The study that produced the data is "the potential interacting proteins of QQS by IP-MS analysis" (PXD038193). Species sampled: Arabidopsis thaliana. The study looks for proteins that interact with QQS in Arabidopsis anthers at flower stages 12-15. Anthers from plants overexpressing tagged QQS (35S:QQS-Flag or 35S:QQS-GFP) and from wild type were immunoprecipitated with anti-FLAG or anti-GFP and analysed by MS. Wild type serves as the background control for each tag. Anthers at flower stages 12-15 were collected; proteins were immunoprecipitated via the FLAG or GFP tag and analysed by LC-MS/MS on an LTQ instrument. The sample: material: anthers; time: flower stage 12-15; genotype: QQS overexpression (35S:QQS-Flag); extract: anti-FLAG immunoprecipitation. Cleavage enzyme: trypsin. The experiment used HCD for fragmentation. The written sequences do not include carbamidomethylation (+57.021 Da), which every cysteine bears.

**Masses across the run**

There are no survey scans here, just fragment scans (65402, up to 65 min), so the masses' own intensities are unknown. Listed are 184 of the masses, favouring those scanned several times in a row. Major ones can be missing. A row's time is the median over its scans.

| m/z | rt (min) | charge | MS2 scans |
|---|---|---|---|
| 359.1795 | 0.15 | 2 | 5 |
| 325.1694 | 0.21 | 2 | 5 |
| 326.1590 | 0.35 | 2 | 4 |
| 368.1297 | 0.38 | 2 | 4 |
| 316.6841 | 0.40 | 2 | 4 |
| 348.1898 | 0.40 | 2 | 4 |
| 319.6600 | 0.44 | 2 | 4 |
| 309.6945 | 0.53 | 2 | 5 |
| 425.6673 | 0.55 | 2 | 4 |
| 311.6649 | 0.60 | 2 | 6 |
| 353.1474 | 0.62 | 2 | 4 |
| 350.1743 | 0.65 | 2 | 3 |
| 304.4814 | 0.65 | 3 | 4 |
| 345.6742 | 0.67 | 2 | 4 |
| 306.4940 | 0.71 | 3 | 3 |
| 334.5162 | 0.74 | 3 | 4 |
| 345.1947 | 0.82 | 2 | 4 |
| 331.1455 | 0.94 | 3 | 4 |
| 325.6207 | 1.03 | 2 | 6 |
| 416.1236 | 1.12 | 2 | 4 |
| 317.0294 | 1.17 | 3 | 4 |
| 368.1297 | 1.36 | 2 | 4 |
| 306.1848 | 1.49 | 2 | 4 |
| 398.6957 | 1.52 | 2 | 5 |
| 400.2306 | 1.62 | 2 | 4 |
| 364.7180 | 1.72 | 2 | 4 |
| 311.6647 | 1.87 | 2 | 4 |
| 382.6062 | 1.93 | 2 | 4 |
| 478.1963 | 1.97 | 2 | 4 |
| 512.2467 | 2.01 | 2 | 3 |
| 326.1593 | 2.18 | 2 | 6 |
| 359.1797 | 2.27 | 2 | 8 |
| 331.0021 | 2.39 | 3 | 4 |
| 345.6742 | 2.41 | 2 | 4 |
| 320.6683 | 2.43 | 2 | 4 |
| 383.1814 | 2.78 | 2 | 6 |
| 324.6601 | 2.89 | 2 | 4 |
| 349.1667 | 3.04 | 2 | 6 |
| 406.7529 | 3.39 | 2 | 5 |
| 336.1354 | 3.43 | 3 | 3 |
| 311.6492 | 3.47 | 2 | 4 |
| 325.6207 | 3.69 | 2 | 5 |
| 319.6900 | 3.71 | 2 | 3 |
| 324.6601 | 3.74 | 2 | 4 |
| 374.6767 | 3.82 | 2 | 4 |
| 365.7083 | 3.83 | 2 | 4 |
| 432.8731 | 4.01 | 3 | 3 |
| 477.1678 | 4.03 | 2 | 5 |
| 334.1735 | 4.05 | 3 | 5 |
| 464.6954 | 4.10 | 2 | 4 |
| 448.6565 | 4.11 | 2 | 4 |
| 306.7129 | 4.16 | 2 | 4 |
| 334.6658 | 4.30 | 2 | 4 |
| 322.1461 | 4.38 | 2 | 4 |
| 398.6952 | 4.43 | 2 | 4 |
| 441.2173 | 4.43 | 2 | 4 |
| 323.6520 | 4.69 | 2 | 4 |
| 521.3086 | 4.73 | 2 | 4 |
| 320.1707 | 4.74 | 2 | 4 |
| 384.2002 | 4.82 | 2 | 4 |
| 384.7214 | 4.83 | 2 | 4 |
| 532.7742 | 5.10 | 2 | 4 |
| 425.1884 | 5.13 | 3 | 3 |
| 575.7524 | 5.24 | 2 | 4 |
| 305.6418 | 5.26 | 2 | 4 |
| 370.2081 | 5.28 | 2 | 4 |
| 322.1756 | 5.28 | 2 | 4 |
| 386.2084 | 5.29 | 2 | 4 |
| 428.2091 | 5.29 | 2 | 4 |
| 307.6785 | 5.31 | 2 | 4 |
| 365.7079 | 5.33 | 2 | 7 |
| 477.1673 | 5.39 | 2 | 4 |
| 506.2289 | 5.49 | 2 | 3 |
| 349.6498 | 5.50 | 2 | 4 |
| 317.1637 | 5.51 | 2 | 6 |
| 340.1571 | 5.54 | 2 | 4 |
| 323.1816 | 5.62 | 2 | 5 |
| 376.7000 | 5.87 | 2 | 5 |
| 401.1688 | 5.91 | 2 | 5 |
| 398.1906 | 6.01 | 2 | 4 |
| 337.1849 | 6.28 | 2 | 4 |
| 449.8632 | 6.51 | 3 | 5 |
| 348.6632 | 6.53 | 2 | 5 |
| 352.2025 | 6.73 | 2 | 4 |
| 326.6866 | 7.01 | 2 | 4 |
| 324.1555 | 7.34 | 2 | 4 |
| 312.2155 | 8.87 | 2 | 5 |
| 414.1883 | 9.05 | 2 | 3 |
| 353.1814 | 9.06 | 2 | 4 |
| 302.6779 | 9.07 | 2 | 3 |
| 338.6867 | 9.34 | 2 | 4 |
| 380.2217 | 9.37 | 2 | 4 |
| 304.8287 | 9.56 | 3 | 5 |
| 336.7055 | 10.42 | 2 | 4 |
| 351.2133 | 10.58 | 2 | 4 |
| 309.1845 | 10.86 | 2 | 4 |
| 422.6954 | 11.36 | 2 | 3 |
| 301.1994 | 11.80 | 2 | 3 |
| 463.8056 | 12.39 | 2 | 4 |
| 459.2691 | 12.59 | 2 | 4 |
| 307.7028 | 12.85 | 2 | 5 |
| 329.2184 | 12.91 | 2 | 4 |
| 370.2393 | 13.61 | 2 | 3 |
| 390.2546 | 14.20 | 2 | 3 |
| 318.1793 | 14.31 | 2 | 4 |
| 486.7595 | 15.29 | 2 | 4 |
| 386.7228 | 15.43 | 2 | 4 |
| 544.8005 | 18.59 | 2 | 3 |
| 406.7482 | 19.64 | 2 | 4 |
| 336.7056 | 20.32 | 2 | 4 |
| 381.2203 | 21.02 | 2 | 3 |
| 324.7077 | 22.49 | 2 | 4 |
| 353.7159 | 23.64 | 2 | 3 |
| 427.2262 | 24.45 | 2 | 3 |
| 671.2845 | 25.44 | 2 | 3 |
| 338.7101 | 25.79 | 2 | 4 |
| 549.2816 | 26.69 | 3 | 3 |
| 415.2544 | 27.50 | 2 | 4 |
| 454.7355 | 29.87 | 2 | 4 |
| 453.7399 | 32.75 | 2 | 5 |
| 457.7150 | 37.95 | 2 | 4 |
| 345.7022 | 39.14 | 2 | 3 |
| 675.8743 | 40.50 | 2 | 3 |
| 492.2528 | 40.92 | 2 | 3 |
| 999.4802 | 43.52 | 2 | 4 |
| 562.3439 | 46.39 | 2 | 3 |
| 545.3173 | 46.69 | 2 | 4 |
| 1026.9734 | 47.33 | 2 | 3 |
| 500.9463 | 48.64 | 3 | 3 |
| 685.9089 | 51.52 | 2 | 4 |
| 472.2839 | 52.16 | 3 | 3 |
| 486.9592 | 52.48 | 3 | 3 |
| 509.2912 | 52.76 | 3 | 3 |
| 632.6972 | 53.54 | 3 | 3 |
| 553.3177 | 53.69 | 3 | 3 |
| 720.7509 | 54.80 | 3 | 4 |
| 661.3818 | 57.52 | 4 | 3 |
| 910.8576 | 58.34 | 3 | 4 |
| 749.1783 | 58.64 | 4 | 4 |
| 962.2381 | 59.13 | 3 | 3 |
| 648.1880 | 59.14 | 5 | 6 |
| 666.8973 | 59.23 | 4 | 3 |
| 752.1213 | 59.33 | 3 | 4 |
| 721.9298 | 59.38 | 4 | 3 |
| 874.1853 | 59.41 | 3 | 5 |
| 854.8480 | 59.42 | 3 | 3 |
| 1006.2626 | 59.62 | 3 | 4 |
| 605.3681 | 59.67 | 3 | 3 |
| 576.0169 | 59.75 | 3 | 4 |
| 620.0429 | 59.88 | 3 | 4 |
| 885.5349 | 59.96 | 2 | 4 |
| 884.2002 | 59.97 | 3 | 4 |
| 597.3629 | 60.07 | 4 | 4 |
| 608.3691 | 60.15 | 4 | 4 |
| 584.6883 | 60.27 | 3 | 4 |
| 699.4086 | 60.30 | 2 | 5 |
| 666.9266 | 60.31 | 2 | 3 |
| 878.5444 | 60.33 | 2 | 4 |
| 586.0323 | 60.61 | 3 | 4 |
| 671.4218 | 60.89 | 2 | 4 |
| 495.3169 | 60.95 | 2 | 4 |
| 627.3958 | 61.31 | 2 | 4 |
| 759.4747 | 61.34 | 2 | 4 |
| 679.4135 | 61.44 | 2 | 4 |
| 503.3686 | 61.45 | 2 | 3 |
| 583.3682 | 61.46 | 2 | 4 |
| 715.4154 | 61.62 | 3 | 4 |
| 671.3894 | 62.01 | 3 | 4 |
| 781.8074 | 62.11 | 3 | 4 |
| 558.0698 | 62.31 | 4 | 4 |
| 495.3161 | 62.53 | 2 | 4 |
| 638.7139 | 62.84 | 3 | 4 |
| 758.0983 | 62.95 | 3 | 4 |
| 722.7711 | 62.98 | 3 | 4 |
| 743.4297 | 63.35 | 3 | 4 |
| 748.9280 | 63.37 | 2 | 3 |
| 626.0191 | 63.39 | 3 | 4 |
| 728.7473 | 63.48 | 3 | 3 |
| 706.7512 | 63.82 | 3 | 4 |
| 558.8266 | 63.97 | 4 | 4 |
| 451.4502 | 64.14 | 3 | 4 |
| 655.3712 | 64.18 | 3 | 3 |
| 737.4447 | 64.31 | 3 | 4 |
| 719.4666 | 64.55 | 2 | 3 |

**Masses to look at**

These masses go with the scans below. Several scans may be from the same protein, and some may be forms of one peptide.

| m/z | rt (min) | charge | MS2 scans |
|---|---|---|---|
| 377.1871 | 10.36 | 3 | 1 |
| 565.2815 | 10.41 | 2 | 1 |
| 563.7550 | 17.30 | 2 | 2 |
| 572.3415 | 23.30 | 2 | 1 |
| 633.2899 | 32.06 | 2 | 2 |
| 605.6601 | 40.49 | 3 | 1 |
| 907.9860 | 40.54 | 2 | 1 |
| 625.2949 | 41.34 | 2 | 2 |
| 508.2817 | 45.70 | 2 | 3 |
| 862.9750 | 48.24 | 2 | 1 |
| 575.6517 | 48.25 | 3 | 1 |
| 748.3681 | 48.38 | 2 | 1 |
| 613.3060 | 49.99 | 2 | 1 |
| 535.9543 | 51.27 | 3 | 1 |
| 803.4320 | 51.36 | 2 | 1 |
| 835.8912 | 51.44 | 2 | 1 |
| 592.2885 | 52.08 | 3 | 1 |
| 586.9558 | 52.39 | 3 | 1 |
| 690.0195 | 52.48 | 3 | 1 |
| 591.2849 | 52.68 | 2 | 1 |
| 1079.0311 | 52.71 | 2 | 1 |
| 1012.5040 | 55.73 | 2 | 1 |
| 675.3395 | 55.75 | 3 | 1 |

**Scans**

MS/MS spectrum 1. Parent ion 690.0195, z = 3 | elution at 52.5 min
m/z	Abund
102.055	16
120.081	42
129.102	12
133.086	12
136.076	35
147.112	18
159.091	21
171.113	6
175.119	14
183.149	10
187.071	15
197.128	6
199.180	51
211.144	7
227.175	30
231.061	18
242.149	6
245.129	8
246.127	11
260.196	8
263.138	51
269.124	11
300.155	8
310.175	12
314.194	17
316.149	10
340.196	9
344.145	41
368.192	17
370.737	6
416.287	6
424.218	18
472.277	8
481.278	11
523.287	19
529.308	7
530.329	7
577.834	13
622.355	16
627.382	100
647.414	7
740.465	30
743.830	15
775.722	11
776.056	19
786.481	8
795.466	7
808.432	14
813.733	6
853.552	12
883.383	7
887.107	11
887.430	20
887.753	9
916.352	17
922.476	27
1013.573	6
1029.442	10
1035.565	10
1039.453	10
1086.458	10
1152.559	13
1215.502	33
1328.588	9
Explained peaks:
102.055 immonium E
120.081 immonium F
129.102 y1-H2O
147.112 y1
159.091 immonium W
260.196 y2
269.124 int(PNG)
300.155 int(IGE)
314.194 y6^2
368.192 int(PNGV)
370.737 y7^2
416.287 y4
481.278 int(PNGVL)
530.329 y5
627.382 y6
740.465 y7
853.552 y8
916.352 b8
1029.442 b9
1086.458 b10
1215.502 b11
1328.588 b12
Peptide: DGWFHTGDIGEILPNGVLK, probability 99%
From: Long chain acyl-CoA synthetase 1 (LACS1, O22898)

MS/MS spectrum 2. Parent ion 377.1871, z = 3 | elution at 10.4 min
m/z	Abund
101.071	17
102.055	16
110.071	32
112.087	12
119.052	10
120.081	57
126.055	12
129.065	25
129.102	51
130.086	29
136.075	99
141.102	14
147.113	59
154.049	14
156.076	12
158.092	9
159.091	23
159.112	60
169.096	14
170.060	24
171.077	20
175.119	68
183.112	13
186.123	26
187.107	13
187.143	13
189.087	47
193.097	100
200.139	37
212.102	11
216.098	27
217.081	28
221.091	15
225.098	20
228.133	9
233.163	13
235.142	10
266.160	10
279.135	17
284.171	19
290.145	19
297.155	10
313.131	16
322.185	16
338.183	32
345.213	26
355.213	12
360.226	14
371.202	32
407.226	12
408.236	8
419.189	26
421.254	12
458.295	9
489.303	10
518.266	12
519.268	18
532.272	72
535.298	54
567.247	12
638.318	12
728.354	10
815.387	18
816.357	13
Explained peaks:
102.055 immonium E
110.071 immonium H
129.102 y1-H2O
130.086 y1-NH3
147.113 y1
216.098 b2
266.160 y2-H2O
284.171 y2
297.155 b3-H2O
371.202 y3
728.354 y6
815.387 y7
Peptide: TNVSDELSHK, probability 90%
From: Long chain acyl-CoA synthetase 1 (LACS1, O22898)

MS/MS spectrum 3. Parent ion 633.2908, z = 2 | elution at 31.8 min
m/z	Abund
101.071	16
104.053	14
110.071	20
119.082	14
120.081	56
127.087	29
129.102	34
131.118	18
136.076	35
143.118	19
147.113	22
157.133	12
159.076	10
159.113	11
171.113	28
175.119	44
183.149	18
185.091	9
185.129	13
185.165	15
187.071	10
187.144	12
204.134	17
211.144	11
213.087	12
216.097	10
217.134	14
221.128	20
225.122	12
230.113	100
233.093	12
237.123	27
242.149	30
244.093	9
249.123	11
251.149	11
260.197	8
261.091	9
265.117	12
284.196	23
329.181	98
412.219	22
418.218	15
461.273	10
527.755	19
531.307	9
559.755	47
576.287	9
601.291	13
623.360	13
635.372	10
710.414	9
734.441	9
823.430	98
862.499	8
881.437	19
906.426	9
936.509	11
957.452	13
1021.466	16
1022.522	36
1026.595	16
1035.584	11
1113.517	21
Explained peaks:
104.053 immonium M
120.081 immonium F
175.119 y1
217.134 a2
418.218 y3
527.755 y9-CH4SO^2
531.307 y4
559.755 y9^2
601.291 p-CH4SO^2
906.426 y7
957.452 y8-CH4SO
1021.466 y8
Peptide: FPDNNM(ox)LGWR, probability 99%
From: Long chain acyl-CoA synthetase 1 (LACS1, O22898)
Probable co-eluting peptide: TQVIPPLPEDR/2 at m/z 632.85, with b2 230.113, b3 329.181, y7 823.430, y8 936.509, y9 1035.584

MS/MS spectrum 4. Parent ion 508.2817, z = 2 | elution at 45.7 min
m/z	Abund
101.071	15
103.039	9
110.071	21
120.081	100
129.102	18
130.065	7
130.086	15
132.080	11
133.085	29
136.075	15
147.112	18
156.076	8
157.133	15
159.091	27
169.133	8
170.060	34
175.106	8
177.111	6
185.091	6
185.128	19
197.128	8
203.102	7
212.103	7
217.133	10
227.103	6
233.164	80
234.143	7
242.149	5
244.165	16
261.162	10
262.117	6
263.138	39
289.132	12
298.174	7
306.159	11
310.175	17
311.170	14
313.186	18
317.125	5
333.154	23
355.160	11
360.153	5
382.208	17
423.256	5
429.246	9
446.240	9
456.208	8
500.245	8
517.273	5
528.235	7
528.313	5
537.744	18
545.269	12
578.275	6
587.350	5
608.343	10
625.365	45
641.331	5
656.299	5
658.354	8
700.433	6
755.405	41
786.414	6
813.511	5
Explained peaks:
120.081 immonium F
129.102 y1-H2O
130.086 y1-NH3
136.075 immonium Y
147.112 y1
233.164 a2
261.162 b2
310.175 y2
333.154 int(FNA)
423.256 y3
446.240 int(IFNA)
608.343 y5
755.405 y6
Peptide: FIFNALYK, probability 98%
From: Long chain acyl-CoA synthetase 1 (LACS1, O22898)
Probable co-eluting peptide: LGPNYLQLPVNAPK/3 at m/z 508.63, with y2 244.165, b4 382.208, y4 429.246, y5 528.313, b5 545.269, y6 625.365, b6 658.354, b7 786.414

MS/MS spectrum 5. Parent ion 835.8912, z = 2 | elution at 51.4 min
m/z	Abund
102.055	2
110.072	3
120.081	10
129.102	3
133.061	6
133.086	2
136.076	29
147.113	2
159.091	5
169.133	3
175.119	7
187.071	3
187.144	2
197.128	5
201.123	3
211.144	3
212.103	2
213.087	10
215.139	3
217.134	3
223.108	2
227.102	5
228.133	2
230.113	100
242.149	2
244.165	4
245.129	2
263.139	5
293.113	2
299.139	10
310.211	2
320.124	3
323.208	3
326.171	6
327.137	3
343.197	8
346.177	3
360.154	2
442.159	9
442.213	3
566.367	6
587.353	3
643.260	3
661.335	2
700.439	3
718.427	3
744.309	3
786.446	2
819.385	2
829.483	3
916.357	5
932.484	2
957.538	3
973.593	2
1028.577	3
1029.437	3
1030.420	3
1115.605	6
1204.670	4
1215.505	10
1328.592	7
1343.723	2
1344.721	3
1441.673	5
Relative to scan 1, this peptide measures about 397.27 Da lighter. The peaks in common include scan 1's b8, b9, b11 and b12. Shifted by that mass: that scan's y5 to 133.061 (y1 here), y6 to 230.113 (y2 here), y7 to 343.197 (y3 here).
Explained peaks:
102.055 immonium E
110.072 immonium H
120.081 immonium F
133.061 y1
159.091 immonium W
187.071 int(GE)
211.144 int(LP)
212.103 y2-H2O
213.087 y2-NH3
230.113 y2
326.171 y3-NH3
343.197 y3
643.260 b5
744.309 b6
916.357 b8
1029.437 b9
1215.505 b11
1328.592 b12
1441.673 b13
Peptide: DGWFHTGDIGEILPN, probability 99%
From: Long chain acyl-CoA synthetase 1 (LACS1, O22898)

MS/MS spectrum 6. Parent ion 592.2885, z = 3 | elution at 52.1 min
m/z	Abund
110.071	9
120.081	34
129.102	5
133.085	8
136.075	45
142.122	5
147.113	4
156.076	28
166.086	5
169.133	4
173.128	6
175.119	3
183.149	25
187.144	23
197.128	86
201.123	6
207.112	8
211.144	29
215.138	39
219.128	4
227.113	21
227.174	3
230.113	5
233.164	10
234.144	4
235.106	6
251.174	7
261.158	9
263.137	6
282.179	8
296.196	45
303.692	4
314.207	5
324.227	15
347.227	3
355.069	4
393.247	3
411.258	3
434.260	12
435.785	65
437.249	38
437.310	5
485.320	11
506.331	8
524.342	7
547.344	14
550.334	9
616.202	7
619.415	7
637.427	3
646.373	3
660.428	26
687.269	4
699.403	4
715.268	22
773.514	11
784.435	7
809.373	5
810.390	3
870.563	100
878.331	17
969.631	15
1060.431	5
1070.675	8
Explained peaks:
110.071 immonium H
120.081 immonium F
136.075 immonium Y
156.076 y1
219.128 y4^2
227.113 y2
282.179 int(PLA)
324.227 int(LPL)
437.249 y4
550.334 y5
616.202 b5
715.268 b6
784.435 y7
810.390 b14^2
878.331 b7
1060.431 b9-H2O
Peptide: M(ox)THDDVYLSFLPLAH, probability 98%
From: Long chain acyl-CoA synthetase 1 (LACS1, O22898)

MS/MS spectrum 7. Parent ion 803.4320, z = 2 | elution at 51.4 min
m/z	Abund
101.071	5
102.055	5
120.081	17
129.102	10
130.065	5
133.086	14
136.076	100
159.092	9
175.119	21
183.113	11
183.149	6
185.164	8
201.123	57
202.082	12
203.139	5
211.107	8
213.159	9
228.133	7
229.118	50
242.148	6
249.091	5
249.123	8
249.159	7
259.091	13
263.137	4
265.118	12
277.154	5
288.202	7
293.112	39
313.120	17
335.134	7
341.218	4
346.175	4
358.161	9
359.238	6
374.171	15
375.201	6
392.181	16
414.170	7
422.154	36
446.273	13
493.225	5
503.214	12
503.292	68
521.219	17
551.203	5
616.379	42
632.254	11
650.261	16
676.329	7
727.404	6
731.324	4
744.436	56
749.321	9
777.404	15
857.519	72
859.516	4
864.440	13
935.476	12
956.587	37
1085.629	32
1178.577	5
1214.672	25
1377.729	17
Explained peaks:
101.071 immonium Q
102.055 a1
136.076 immonium Y
175.119 y1
185.164 int(VL-CO)
201.123 a2
211.107 b2-H2O
213.159 int(VL)
229.118 b2
242.148 int(LQ)
259.091 int(EE)
263.137 int(VY)
265.118 int(YE-CO)
288.202 y2
293.112 int(YE)
341.218 int(VLQ)
358.161 int(EEV)
359.238 y3
374.171 b3-H2O
392.181 b3
422.154 int(YEE)
446.273 y4
493.225 a4
503.214 b4-H2O
503.292 y5
521.219 b4
616.379 y6
632.254 b5-H2O
650.261 b5
727.404 y7-NH3
731.324 b6-H2O
744.436 y7
857.519 y8
956.587 y9
1085.629 y10
1214.672 y11
1377.729 y12
Peptide: EVYEEVLQIGSALR, probability 99%
From: Long chain acyl-CoA synthetase 1 (LACS1, O22898)

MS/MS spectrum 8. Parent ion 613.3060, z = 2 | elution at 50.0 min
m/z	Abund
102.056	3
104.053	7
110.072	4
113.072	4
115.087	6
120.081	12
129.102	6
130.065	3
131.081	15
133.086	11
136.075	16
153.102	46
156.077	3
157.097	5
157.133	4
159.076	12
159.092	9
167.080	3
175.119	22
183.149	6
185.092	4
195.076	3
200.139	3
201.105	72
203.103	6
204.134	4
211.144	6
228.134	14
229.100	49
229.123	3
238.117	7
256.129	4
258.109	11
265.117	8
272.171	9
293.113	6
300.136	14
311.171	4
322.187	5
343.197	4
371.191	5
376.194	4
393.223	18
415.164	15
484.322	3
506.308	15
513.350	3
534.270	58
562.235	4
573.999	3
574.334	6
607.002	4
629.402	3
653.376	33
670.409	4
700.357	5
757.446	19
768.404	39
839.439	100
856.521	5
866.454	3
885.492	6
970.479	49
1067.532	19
Explained peaks:
104.053 immonium M
120.081 immonium F
131.081 a2
157.097 int(SP-CO)
159.076 b2
167.080 int(SP-H2O)
175.119 y1
185.092 int(SP)
201.105 int(PM-CO)
228.134 a3
229.100 int(PM)
238.117 b3-H2O
256.129 b3
300.136 int(PMA)
322.187 y2
376.194 y3-NH3
393.223 y3
415.164 int(PMAD)
506.308 y4
534.270 y9^2
562.235 int(PMADF)
653.376 y5
768.404 y6
839.439 y7
970.479 y8
1067.532 y9
Peptide: ASPMADFIAFR, probability 99%
From: Long chain acyl-CoA synthetase 1 (LACS1, O22898)

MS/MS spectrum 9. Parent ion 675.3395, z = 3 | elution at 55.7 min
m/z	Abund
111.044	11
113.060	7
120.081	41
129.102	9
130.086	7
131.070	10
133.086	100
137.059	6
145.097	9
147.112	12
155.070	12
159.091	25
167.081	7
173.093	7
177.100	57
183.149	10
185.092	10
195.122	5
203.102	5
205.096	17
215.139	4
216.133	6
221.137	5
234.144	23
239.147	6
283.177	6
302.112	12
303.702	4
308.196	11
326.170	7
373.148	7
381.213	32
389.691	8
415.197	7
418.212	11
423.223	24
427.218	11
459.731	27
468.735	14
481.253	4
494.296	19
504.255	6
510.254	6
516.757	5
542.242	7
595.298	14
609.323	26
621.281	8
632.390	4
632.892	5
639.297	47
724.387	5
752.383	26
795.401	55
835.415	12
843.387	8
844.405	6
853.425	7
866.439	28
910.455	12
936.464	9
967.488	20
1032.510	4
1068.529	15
Explained peaks:
120.081 immonium F
129.102 y1-H2O
130.086 y1-NH3
145.097 int(TA-CO)
147.112 y1
159.091 immonium W
173.093 int(TA)
177.100 a2
185.092 int(TT-H2O)
203.102 int(TT)
205.096 b2
215.139 int(IT)
216.133 y2-H2O
234.144 y2
302.112 int(WD)
308.196 int(PPI)
326.170 int(PID)
373.148 int(AWD)
381.213 y3
389.691 y6-NH3^2
415.197 int(WDI)
423.223 int(PPID)
494.296 y4
510.254 int(PPIDS)
542.242 int(PIDSE)
609.323 y5
639.297 int(PPIDSE)
795.401 y6
843.387 b8
853.425 y15-NH3^2
866.439 y7
910.455 y16^2
967.488 y8
1068.529 y9
Peptide: GFPPIDSEITTAWDIFSK, probability 99%
From: Long chain acyl-CoA synthetase 1 (LACS1, O22898)

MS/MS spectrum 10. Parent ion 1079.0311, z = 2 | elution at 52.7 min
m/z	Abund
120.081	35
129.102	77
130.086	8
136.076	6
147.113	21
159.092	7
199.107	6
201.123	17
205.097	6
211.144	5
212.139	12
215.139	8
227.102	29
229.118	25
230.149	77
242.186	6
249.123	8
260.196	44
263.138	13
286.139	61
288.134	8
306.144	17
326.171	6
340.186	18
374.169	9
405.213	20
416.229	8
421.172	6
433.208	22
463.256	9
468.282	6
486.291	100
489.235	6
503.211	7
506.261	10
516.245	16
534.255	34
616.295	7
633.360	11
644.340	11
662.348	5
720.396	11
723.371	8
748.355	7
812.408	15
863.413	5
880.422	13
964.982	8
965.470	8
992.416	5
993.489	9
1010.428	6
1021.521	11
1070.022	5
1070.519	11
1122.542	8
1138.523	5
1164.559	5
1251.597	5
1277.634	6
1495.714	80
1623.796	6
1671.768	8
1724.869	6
Explained peaks:
120.081 immonium F
129.102 y1-H2O
130.086 y1-NH3
147.113 y1
199.107 int(PE-CO)
201.123 a2
205.097 int(GF)
212.139 int(TK-H2O)
227.102 int(PE)
229.118 b2
230.149 int(TK)
242.186 y2-H2O
249.123 int(FT)
260.196 y2
286.139 b3
288.134 int(GFT-H2O)
306.144 int(GFT)
340.186 int(PEL)
374.169 int(PFE)
405.213 a4
433.208 b4
468.282 y4-H2O
486.291 y4
503.211 int(PFEE)
506.261 a5
516.245 b5-H2O
534.255 b5
616.295 int(PFEEL)
633.360 y5
644.340 b6-H2O
662.348 b6
720.396 y6
748.355 y12^2
812.408 y13^2
880.422 y7
964.982 y16^2
1021.521 y17^2
1070.022 p-H2O^2
1070.519 p-NH3^2
1122.542 y9
1164.559 b10
1251.597 y10
1277.634 b11
1495.714 y12
1623.796 y13
1671.768 b14
1724.869 y14
Peptide: DLGFTKPFEELCSFPELK, probability 99%
From: Long chain acyl-CoA synthetase 1 (LACS1, O22898)

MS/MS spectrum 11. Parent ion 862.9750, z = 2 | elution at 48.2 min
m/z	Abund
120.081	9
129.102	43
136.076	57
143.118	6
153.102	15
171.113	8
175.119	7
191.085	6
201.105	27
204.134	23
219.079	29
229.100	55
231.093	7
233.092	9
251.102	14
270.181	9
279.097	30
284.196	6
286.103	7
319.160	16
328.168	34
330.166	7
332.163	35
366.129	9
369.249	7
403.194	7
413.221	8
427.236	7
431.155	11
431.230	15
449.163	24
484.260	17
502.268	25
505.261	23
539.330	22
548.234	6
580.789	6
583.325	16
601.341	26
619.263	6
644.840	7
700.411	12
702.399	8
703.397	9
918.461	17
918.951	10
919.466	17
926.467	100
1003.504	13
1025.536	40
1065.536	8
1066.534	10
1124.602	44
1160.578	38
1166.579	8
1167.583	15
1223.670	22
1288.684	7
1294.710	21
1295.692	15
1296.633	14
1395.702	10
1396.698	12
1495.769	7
Explained peaks:
175.119 y1
191.085 a2
219.079 b2
270.181 int(VAV)
284.196 int(LVA)
330.166 int(ETV)
332.163 b3
369.249 int(VAVV)
413.221 b4-H2O
431.230 b4
484.260 b5-H2O
502.268 b5
583.325 b6-H2O
601.341 b6
700.411 b7
926.467 y8
1025.536 y9
1124.602 y10
1223.670 y11
1294.710 y12
Peptide: SMLVAVVVPNPETVNR, probability 99%
From: Long chain acyl-CoA synthetase 1 (LACS1, O22898)
Probable co-eluting peptide: YDSTLGIFDADVKPSGETAISVDGK/3 at m/z 862.43, with y2 204.134, b2 279.097, y3 319.160, b3 366.129, y5 505.261, y9 919.466, y12 1160.578

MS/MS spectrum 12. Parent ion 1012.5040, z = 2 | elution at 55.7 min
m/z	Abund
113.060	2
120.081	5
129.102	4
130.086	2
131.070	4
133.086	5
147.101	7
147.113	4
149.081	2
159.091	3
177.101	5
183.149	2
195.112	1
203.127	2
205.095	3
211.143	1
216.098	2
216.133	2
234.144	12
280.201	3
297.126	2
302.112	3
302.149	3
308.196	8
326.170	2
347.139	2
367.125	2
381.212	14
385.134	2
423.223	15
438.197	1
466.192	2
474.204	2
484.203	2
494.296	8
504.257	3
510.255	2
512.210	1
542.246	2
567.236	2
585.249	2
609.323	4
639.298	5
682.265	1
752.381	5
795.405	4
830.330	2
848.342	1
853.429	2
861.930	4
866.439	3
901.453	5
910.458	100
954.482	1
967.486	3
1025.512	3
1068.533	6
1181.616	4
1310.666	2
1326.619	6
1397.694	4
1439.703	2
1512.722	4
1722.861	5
Same neutral mass as scan 9, in a different charge state and at about the same time. The peaks in common include scan 9's y3, y4, y5, y6, y7, y8, y9 and y16^2.
Explained peaks:
120.081 immonium F
129.102 y1-H2O
130.086 y1-NH3
147.113 y1
159.091 immonium W
177.101 a2
183.149 int(PI-CO)
195.112 int(PP)
205.095 b2
211.143 int(PI)
216.133 y2-H2O
234.144 y2
302.112 int(WD)
302.149 b3
308.196 int(PPI)
326.170 int(PID)
381.212 y3
423.223 int(PPID)
494.296 y4
510.255 int(PPIDS)
542.246 int(PIDSE)
609.323 y5
639.298 int(PPIDSE)
795.405 y6
861.930 y15^2
866.439 y7
901.453 y16-H2O^2
910.458 y16^2
967.486 y8
1068.533 y9
1181.616 y10
1310.666 y11
1397.694 y12
1512.722 y13
1722.861 y15
Peptide: GFPPIDSEITTAWDIFSK, probability 99%
From: Long chain acyl-CoA synthetase 1 (LACS1, O22898)

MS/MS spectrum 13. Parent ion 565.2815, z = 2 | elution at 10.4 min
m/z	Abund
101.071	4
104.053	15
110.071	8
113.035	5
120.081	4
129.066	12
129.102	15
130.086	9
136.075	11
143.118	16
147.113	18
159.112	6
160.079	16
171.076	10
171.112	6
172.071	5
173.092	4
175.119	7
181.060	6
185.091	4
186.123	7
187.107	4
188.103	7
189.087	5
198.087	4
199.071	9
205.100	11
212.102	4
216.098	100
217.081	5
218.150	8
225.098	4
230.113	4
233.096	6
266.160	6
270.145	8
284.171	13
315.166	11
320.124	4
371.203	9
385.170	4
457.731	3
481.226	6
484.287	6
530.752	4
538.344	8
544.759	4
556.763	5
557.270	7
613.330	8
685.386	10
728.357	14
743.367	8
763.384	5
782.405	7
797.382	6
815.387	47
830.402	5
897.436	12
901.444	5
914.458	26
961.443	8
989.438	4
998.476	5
The same neutral mass as scan 2, at another charge and at about the same time. Shared peaks include scan 2's b2, y1, y2, y3, y6 and y7.
Explained peaks:
110.071 immonium H
129.102 y1-H2O
130.086 y1-NH3
147.113 y1
159.112 int(VS-CO)
187.107 int(VS)
188.103 a2
198.087 b2-H2O
199.071 b2-NH3
216.098 b2
225.098 int(SH)
266.160 y2-H2O
284.171 y2
315.166 b3
371.203 y3
385.170 b4-NH3
457.731 y8^2
484.287 y4
556.763 p-NH3^2
613.330 y5
728.357 y6
797.382 y7-H2O
815.387 y7
897.436 y8-NH3
914.458 y8
Peptide: TNVSDELSHK, probability 90%
From: Long chain acyl-CoA synthetase 1 (LACS1, O22898)

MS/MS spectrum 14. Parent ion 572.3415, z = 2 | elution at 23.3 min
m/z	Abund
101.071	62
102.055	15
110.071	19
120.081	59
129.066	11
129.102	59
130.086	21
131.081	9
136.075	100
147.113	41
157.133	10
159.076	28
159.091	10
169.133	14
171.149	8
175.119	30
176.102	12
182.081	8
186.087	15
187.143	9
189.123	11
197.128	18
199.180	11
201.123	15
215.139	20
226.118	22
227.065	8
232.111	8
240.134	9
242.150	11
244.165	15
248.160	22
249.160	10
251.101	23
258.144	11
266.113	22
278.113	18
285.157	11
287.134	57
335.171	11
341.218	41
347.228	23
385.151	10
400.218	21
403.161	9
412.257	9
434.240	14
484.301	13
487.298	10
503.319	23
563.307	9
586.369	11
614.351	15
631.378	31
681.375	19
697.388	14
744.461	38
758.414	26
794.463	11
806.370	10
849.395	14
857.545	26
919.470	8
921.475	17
Explained peaks:
101.071 immonium Q
129.102 y1-H2O
130.086 y1-NH3
131.081 a2
147.113 y1
159.076 b2
248.160 y2
285.157 int(QGV)
287.134 b3
347.228 y3
400.218 b4
412.257 int(GQLI)
484.301 y9-H2O^2
503.319 y5
614.351 y6-NH3
631.378 y6
744.461 y7
857.545 y8
Peptide: TGQLIQGVVTK, probability 99%
From: rRNA biogenesis protein RRP5 (RRP5, F4J8K6)
Probable co-eluting peptide: CVKPPVIYGDVSRPK/3 at m/z 572.32, with y2 244.165, y4 487.298, y5 586.369, b6 681.375, y7 758.414, b7 794.463, y8 921.475

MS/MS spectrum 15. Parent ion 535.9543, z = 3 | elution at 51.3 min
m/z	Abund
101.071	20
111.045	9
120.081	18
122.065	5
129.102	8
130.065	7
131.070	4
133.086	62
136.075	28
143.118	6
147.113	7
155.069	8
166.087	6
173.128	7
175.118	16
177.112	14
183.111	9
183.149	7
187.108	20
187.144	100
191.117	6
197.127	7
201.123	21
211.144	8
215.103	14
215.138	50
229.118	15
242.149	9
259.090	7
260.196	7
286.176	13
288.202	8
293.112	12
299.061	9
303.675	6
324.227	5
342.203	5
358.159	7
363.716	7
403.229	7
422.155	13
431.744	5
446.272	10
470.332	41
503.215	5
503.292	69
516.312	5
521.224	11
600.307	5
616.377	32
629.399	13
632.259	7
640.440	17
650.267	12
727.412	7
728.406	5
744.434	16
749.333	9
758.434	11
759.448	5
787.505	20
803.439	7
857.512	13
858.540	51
The same neutral mass as scan 7, at another charge and at about the same time. Shared peaks include that scan's b5, y1, y2, y4, y5, y6, y7 and y8.
Explained peaks:
101.071 immonium Q
136.075 immonium Y
175.118 y1
201.123 a2
229.118 b2
288.202 y2
342.203 int(EVL)
358.159 int(EEV)
363.716 y7-H2O^2
422.155 int(YEE)
446.272 y4
503.215 b4-H2O
503.292 y5
521.224 b4
616.377 y6
632.259 b5-H2O
650.267 b5
727.412 y7-NH3
744.434 y7
749.333 b6
857.512 y8
Peptide: EVYEEVLQIGSALR, probability 99%
From: Long chain acyl-CoA synthetase 1 (LACS1, O22898)

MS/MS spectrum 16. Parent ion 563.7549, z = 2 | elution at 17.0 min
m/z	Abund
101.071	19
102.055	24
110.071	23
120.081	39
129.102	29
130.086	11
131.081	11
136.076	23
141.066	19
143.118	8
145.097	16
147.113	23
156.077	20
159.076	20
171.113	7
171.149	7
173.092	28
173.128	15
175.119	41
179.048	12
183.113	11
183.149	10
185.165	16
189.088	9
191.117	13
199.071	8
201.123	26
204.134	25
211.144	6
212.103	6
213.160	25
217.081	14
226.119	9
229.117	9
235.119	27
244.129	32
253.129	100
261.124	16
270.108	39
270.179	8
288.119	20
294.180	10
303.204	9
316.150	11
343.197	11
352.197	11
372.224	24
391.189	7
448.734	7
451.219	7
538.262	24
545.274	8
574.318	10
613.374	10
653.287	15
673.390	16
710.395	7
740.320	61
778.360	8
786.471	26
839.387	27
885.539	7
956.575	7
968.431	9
Explained peaks:
102.055 immonium E
120.081 immonium F
131.081 a2
141.066 b2-H2O
159.076 b2
175.119 y1
270.108 b3-H2O
288.119 b3
316.150 int(SEV)
391.189 y3
538.262 y4
653.287 y5
740.320 y6
839.387 y7
968.431 y8
Peptide: ASEVSDFTDR, probability 99%
From: rRNA biogenesis protein RRP5 (RRP5, F4J8K6)

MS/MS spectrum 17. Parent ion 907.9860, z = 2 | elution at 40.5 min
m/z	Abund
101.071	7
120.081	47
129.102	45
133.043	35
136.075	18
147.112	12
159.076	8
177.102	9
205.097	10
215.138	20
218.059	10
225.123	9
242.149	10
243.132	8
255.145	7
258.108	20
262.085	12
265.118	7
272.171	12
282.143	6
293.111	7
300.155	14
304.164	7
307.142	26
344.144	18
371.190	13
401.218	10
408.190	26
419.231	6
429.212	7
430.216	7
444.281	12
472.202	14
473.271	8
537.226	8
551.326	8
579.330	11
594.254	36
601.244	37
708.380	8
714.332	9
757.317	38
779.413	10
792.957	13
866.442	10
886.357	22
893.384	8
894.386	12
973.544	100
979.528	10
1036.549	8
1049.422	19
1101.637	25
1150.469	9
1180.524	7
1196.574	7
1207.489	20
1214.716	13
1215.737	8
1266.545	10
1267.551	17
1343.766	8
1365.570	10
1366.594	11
Explained peaks:
101.071 immonium Q
136.075 immonium Y
242.149 int(LAG)
255.145 y2-NH3
272.171 y2
344.144 b3
371.190 int(IQE)
472.202 b4
551.326 y10^2
601.244 b5
714.332 b6
792.957 y14^2
973.544 y9
1101.637 y10
1214.716 y11
1343.766 y12
Peptide: DDIQELKPTYLAGVPR, probability 90%
From: Long chain acyl-CoA synthetase 1 (LACS1, O22898)
Probable co-eluting peptide: KFGFVEASLGCCGTGTYEYGETCK/3 at m/z 907.73, with y1 147.112, y2 307.142, y3 408.190, b5 579.330, y5 594.254, y6 757.317, b8 866.442, y7 886.357, b9 979.528, b10 1036.549, y8 1049.422, y9 1150.469, b11 1196.574, y10 1207.489

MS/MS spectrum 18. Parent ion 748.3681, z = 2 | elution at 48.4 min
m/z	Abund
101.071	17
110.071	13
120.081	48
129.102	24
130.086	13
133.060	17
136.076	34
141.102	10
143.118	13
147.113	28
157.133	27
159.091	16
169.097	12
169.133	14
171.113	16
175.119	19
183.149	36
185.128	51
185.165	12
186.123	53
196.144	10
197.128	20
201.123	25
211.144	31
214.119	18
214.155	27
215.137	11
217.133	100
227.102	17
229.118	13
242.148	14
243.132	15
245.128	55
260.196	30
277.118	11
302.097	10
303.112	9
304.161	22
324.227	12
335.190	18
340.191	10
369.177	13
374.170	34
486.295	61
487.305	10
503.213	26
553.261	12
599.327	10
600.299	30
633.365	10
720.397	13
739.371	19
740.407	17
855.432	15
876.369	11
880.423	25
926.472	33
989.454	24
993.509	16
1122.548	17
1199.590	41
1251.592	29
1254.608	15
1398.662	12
Relative to scan 10, the neutral mass is about 661.33 Da lighter. The peaks in common include scan 10's y1, y2, y4, y5, y6, y7, y9 and y10.
Explained peaks:
120.081 immonium F
129.102 y1-H2O
130.086 y1-NH3
147.113 y1
217.133 a2
245.128 b2
260.196 y2
374.170 b3
486.295 y4
503.213 b4
553.261 y9-NH3^2
633.365 y5
720.397 y6
880.423 y7
993.509 y8
1122.548 y9
1251.592 y10
1398.662 y11
Peptide: PFEELCSFPELK, probability 90%
From: Long chain acyl-CoA synthetase 1 (LACS1, O22898)

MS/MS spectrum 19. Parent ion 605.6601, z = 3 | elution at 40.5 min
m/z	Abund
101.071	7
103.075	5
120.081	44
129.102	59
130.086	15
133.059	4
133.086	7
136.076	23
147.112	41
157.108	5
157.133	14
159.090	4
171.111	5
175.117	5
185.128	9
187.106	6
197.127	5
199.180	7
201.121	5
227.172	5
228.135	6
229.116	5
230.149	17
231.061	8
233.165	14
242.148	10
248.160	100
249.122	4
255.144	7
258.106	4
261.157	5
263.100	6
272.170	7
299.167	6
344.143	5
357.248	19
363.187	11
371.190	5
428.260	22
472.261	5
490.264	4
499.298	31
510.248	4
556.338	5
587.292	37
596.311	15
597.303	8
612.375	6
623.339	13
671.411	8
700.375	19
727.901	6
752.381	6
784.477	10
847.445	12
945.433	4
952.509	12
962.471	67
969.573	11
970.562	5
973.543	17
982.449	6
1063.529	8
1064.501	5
The same neutral mass as scan 17, in a different charge state and at about the same time. The peaks in common include that scan's b3, y2 and y9.
Explained peaks:
101.071 immonium Q
136.076 immonium Y
157.108 y1-H2O
175.117 y1
231.061 b2
255.144 y2-NH3
272.170 y2
344.143 b3
428.260 y4
499.298 y5
612.375 y6
727.901 y13-NH3^2
973.543 y9
Peptide: DDIQELKPTYLAGVPR, probability 99%
From: Long chain acyl-CoA synthetase 1 (LACS1, O22898)

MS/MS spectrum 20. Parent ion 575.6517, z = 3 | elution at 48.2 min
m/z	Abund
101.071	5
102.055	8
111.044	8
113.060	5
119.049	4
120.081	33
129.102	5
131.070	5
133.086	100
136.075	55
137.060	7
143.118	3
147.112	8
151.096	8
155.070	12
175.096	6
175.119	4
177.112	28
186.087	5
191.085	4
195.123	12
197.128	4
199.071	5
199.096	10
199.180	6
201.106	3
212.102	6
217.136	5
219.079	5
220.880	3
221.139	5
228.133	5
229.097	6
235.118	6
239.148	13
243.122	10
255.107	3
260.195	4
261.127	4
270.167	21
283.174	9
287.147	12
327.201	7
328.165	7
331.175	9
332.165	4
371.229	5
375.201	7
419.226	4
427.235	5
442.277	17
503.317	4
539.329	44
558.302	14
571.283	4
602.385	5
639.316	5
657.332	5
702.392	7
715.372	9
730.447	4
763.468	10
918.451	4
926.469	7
Same neutral mass as scan 11, in a different charge state and at about the same time. Shared peaks include scan 11's b2, b3, y1 and y8.
Explained peaks:
102.055 immonium E
175.119 y1
191.085 a2
219.079 b2
332.165 b3
715.372 y6
926.469 y8
Peptide: SMLVAVVVPNPETVNR, probability 55%
From: Long chain acyl-CoA synthetase 1 (LACS1, O22898), if the peptide is right

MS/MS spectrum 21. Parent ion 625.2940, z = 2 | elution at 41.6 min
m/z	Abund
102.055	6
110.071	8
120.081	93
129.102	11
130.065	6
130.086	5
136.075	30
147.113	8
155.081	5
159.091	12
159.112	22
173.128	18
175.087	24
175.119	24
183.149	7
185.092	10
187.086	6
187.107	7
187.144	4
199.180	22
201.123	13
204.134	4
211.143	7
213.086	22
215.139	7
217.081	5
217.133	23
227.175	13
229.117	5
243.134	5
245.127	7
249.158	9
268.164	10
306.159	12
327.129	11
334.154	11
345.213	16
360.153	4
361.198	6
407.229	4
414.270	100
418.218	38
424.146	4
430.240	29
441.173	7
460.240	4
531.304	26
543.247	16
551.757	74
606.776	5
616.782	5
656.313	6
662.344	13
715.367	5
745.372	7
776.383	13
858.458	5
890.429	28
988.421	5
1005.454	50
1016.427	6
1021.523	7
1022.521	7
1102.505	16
Relative to scan 3, this peptide measures about 15.99 Da lighter. Shared peaks include scan 3's y1, y3 and y4. Shifted by that mass, divided by the ion's charge: scan 3's y7 to 890.429, y8 to 1005.454, y9^2 to 551.757.
Explained peaks:
120.081 immonium F
159.091 immonium W
175.119 y1
185.092 int(PD-CO)
213.086 int(PD)
217.133 a2
245.127 b2
327.129 int(PDN)
360.153 b3
361.198 y2
418.218 y3
441.173 int(PDNN)
531.304 y4
543.247 y9-NH3^2
551.757 y9^2
616.782 p-NH3^2
662.344 y5
776.383 y6
890.429 y7
988.421 y8-NH3
1005.454 y8
1102.505 y9
Peptide: FPDNNMLGWR, probability 99%
From: Long chain acyl-CoA synthetase 1 (LACS1, O22898)

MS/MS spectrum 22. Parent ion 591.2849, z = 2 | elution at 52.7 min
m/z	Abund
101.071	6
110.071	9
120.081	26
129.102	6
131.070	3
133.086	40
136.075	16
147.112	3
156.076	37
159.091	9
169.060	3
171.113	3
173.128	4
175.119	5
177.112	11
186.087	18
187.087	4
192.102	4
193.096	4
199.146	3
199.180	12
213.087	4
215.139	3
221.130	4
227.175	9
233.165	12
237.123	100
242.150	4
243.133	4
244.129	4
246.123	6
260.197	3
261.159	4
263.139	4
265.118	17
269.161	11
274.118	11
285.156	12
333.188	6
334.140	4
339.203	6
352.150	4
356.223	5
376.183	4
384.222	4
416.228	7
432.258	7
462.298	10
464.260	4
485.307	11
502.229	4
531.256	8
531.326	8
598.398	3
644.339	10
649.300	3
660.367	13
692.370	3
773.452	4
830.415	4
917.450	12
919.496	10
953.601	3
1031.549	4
Explained peaks:
110.071 immonium H
120.081 immonium F
136.075 immonium Y
156.076 y1
159.091 immonium W
233.165 int(FL-CO)
237.123 a2
246.123 int(SW-CO)
261.159 int(FL)
265.118 b2
269.161 y2
274.118 int(SW)
334.140 b3-H2O
352.150 b3
376.183 int(IDF)
416.228 y3
502.229 int(SWID)
531.256 y4
644.339 y5
830.415 y6
917.450 y7
Peptide: TYSWIDFLH, probability 99%
From: Long chain acyl-CoA synthetase 1 (LACS1, O22898)

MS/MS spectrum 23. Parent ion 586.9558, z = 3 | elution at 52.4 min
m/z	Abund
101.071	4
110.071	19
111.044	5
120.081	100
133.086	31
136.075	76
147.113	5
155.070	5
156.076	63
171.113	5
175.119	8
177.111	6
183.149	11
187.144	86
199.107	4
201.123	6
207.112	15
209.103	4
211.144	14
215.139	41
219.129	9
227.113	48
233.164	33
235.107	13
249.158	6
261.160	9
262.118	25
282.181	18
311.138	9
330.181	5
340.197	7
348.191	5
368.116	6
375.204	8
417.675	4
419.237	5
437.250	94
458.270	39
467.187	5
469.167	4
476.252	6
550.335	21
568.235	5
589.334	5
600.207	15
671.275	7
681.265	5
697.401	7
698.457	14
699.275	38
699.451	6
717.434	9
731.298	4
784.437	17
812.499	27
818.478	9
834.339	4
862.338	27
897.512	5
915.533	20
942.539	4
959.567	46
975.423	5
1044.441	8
Compared with scan 6, this peptide measures about 16.00 Da lighter. Shared peaks include scan 6's y1, y2, y4, y4^2, y5 and y7. Moved by the same mass: that scan's b5 to 600.207, b6 to 699.275, b7 to 862.338.
Explained peaks:
110.071 immonium H
120.081 immonium F
136.075 immonium Y
156.076 y1
183.149 int(LP-CO)
201.123 int(LS)
207.112 int(SF-CO)
209.103 y2-H2O
211.144 int(LP)
219.129 y4^2
227.113 y2
233.164 int(FL-CO)
235.107 int(SF)
261.160 int(FL)
282.181 int(PLA)
330.181 int(LSF-H2O)
340.197 y3
348.191 int(LSF)
419.237 y4-H2O
437.250 y4
467.187 int(HDDV)
469.167 int(THDD)
550.335 y5
600.207 b5
681.265 b6-H2O
697.401 y6
699.275 b6
784.437 y7
834.339 a7
862.338 b7
897.512 y8
975.423 b8
1044.441 b9-H2O
Peptide: MTHDDVYLSFLPLAH, probability 99%
From: Long chain acyl-CoA synthetase 1 (LACS1, O22898)

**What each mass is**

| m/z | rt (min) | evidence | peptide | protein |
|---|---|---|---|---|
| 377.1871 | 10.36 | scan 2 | TNVSDELSHK | LACS1 |
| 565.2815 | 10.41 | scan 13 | TNVSDELSHK | LACS1 |
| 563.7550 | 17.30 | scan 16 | ASEVSDFTDR | RRP5 |
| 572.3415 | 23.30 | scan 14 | TGQLIQGVVTK | RRP5 |
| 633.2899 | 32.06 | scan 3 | FPDNNM(ox)LGWR | LACS1 |
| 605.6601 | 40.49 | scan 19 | DDIQELKPTYLAGVPR | LACS1 |
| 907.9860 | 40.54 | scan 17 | DDIQELKPTYLAGVPR | LACS1 |
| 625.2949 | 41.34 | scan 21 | FPDNNMLGWR | LACS1 |
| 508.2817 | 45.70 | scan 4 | FIFNALYK | LACS1 |
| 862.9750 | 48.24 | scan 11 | SMLVAVVVPNPETVNR | LACS1 |
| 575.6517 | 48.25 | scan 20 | SMLVAVVVPNPETVNR (uncertain) | LACS1, if the peptide is right |
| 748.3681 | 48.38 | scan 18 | PFEELCSFPELK | LACS1 |
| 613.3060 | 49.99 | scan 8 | ASPMADFIAFR | LACS1 |
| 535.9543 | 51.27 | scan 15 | EVYEEVLQIGSALR | LACS1 |
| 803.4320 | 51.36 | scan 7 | EVYEEVLQIGSALR | LACS1 |
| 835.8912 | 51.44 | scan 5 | DGWFHTGDIGEILPN | LACS1 |
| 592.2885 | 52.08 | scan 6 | M(ox)THDDVYLSFLPLAH | LACS1 |
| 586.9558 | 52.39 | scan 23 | MTHDDVYLSFLPLAH | LACS1 |
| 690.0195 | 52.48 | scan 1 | DGWFHTGDIGEILPNGVLK | LACS1 |
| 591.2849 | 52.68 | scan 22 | TYSWIDFLH | LACS1 |
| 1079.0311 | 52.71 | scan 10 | DLGFTKPFEELCSFPELK | LACS1 |
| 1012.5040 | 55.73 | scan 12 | GFPPIDSEITTAWDIFSK | LACS1 |
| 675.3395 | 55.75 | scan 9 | GFPPIDSEITTAWDIFSK | LACS1 |

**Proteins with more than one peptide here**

- Scans 1, 2, 3, 4, 5, 6, 7, 8, 9, 10, 11, 12, 13, 15, 17, 18, 19, 21, 22 and 23: 14 peptides of Long chain acyl-CoA synthetase 1 (LACS1, O22898). These scans cover residues 33-50, 55-64, 81-94, 180-189, 197-205, 263-277, 306-321, 343-350, 365-375, 492-510, 554-569 and 573-590 of its 660 residues. Scan 20 may belong here too.
- Scans 14 and 16: 2 peptides of rRNA biogenesis protein RRP5 (RRP5, F4J8K6). These scans cover residues 157-166 and 268-278 of its 1920 residues.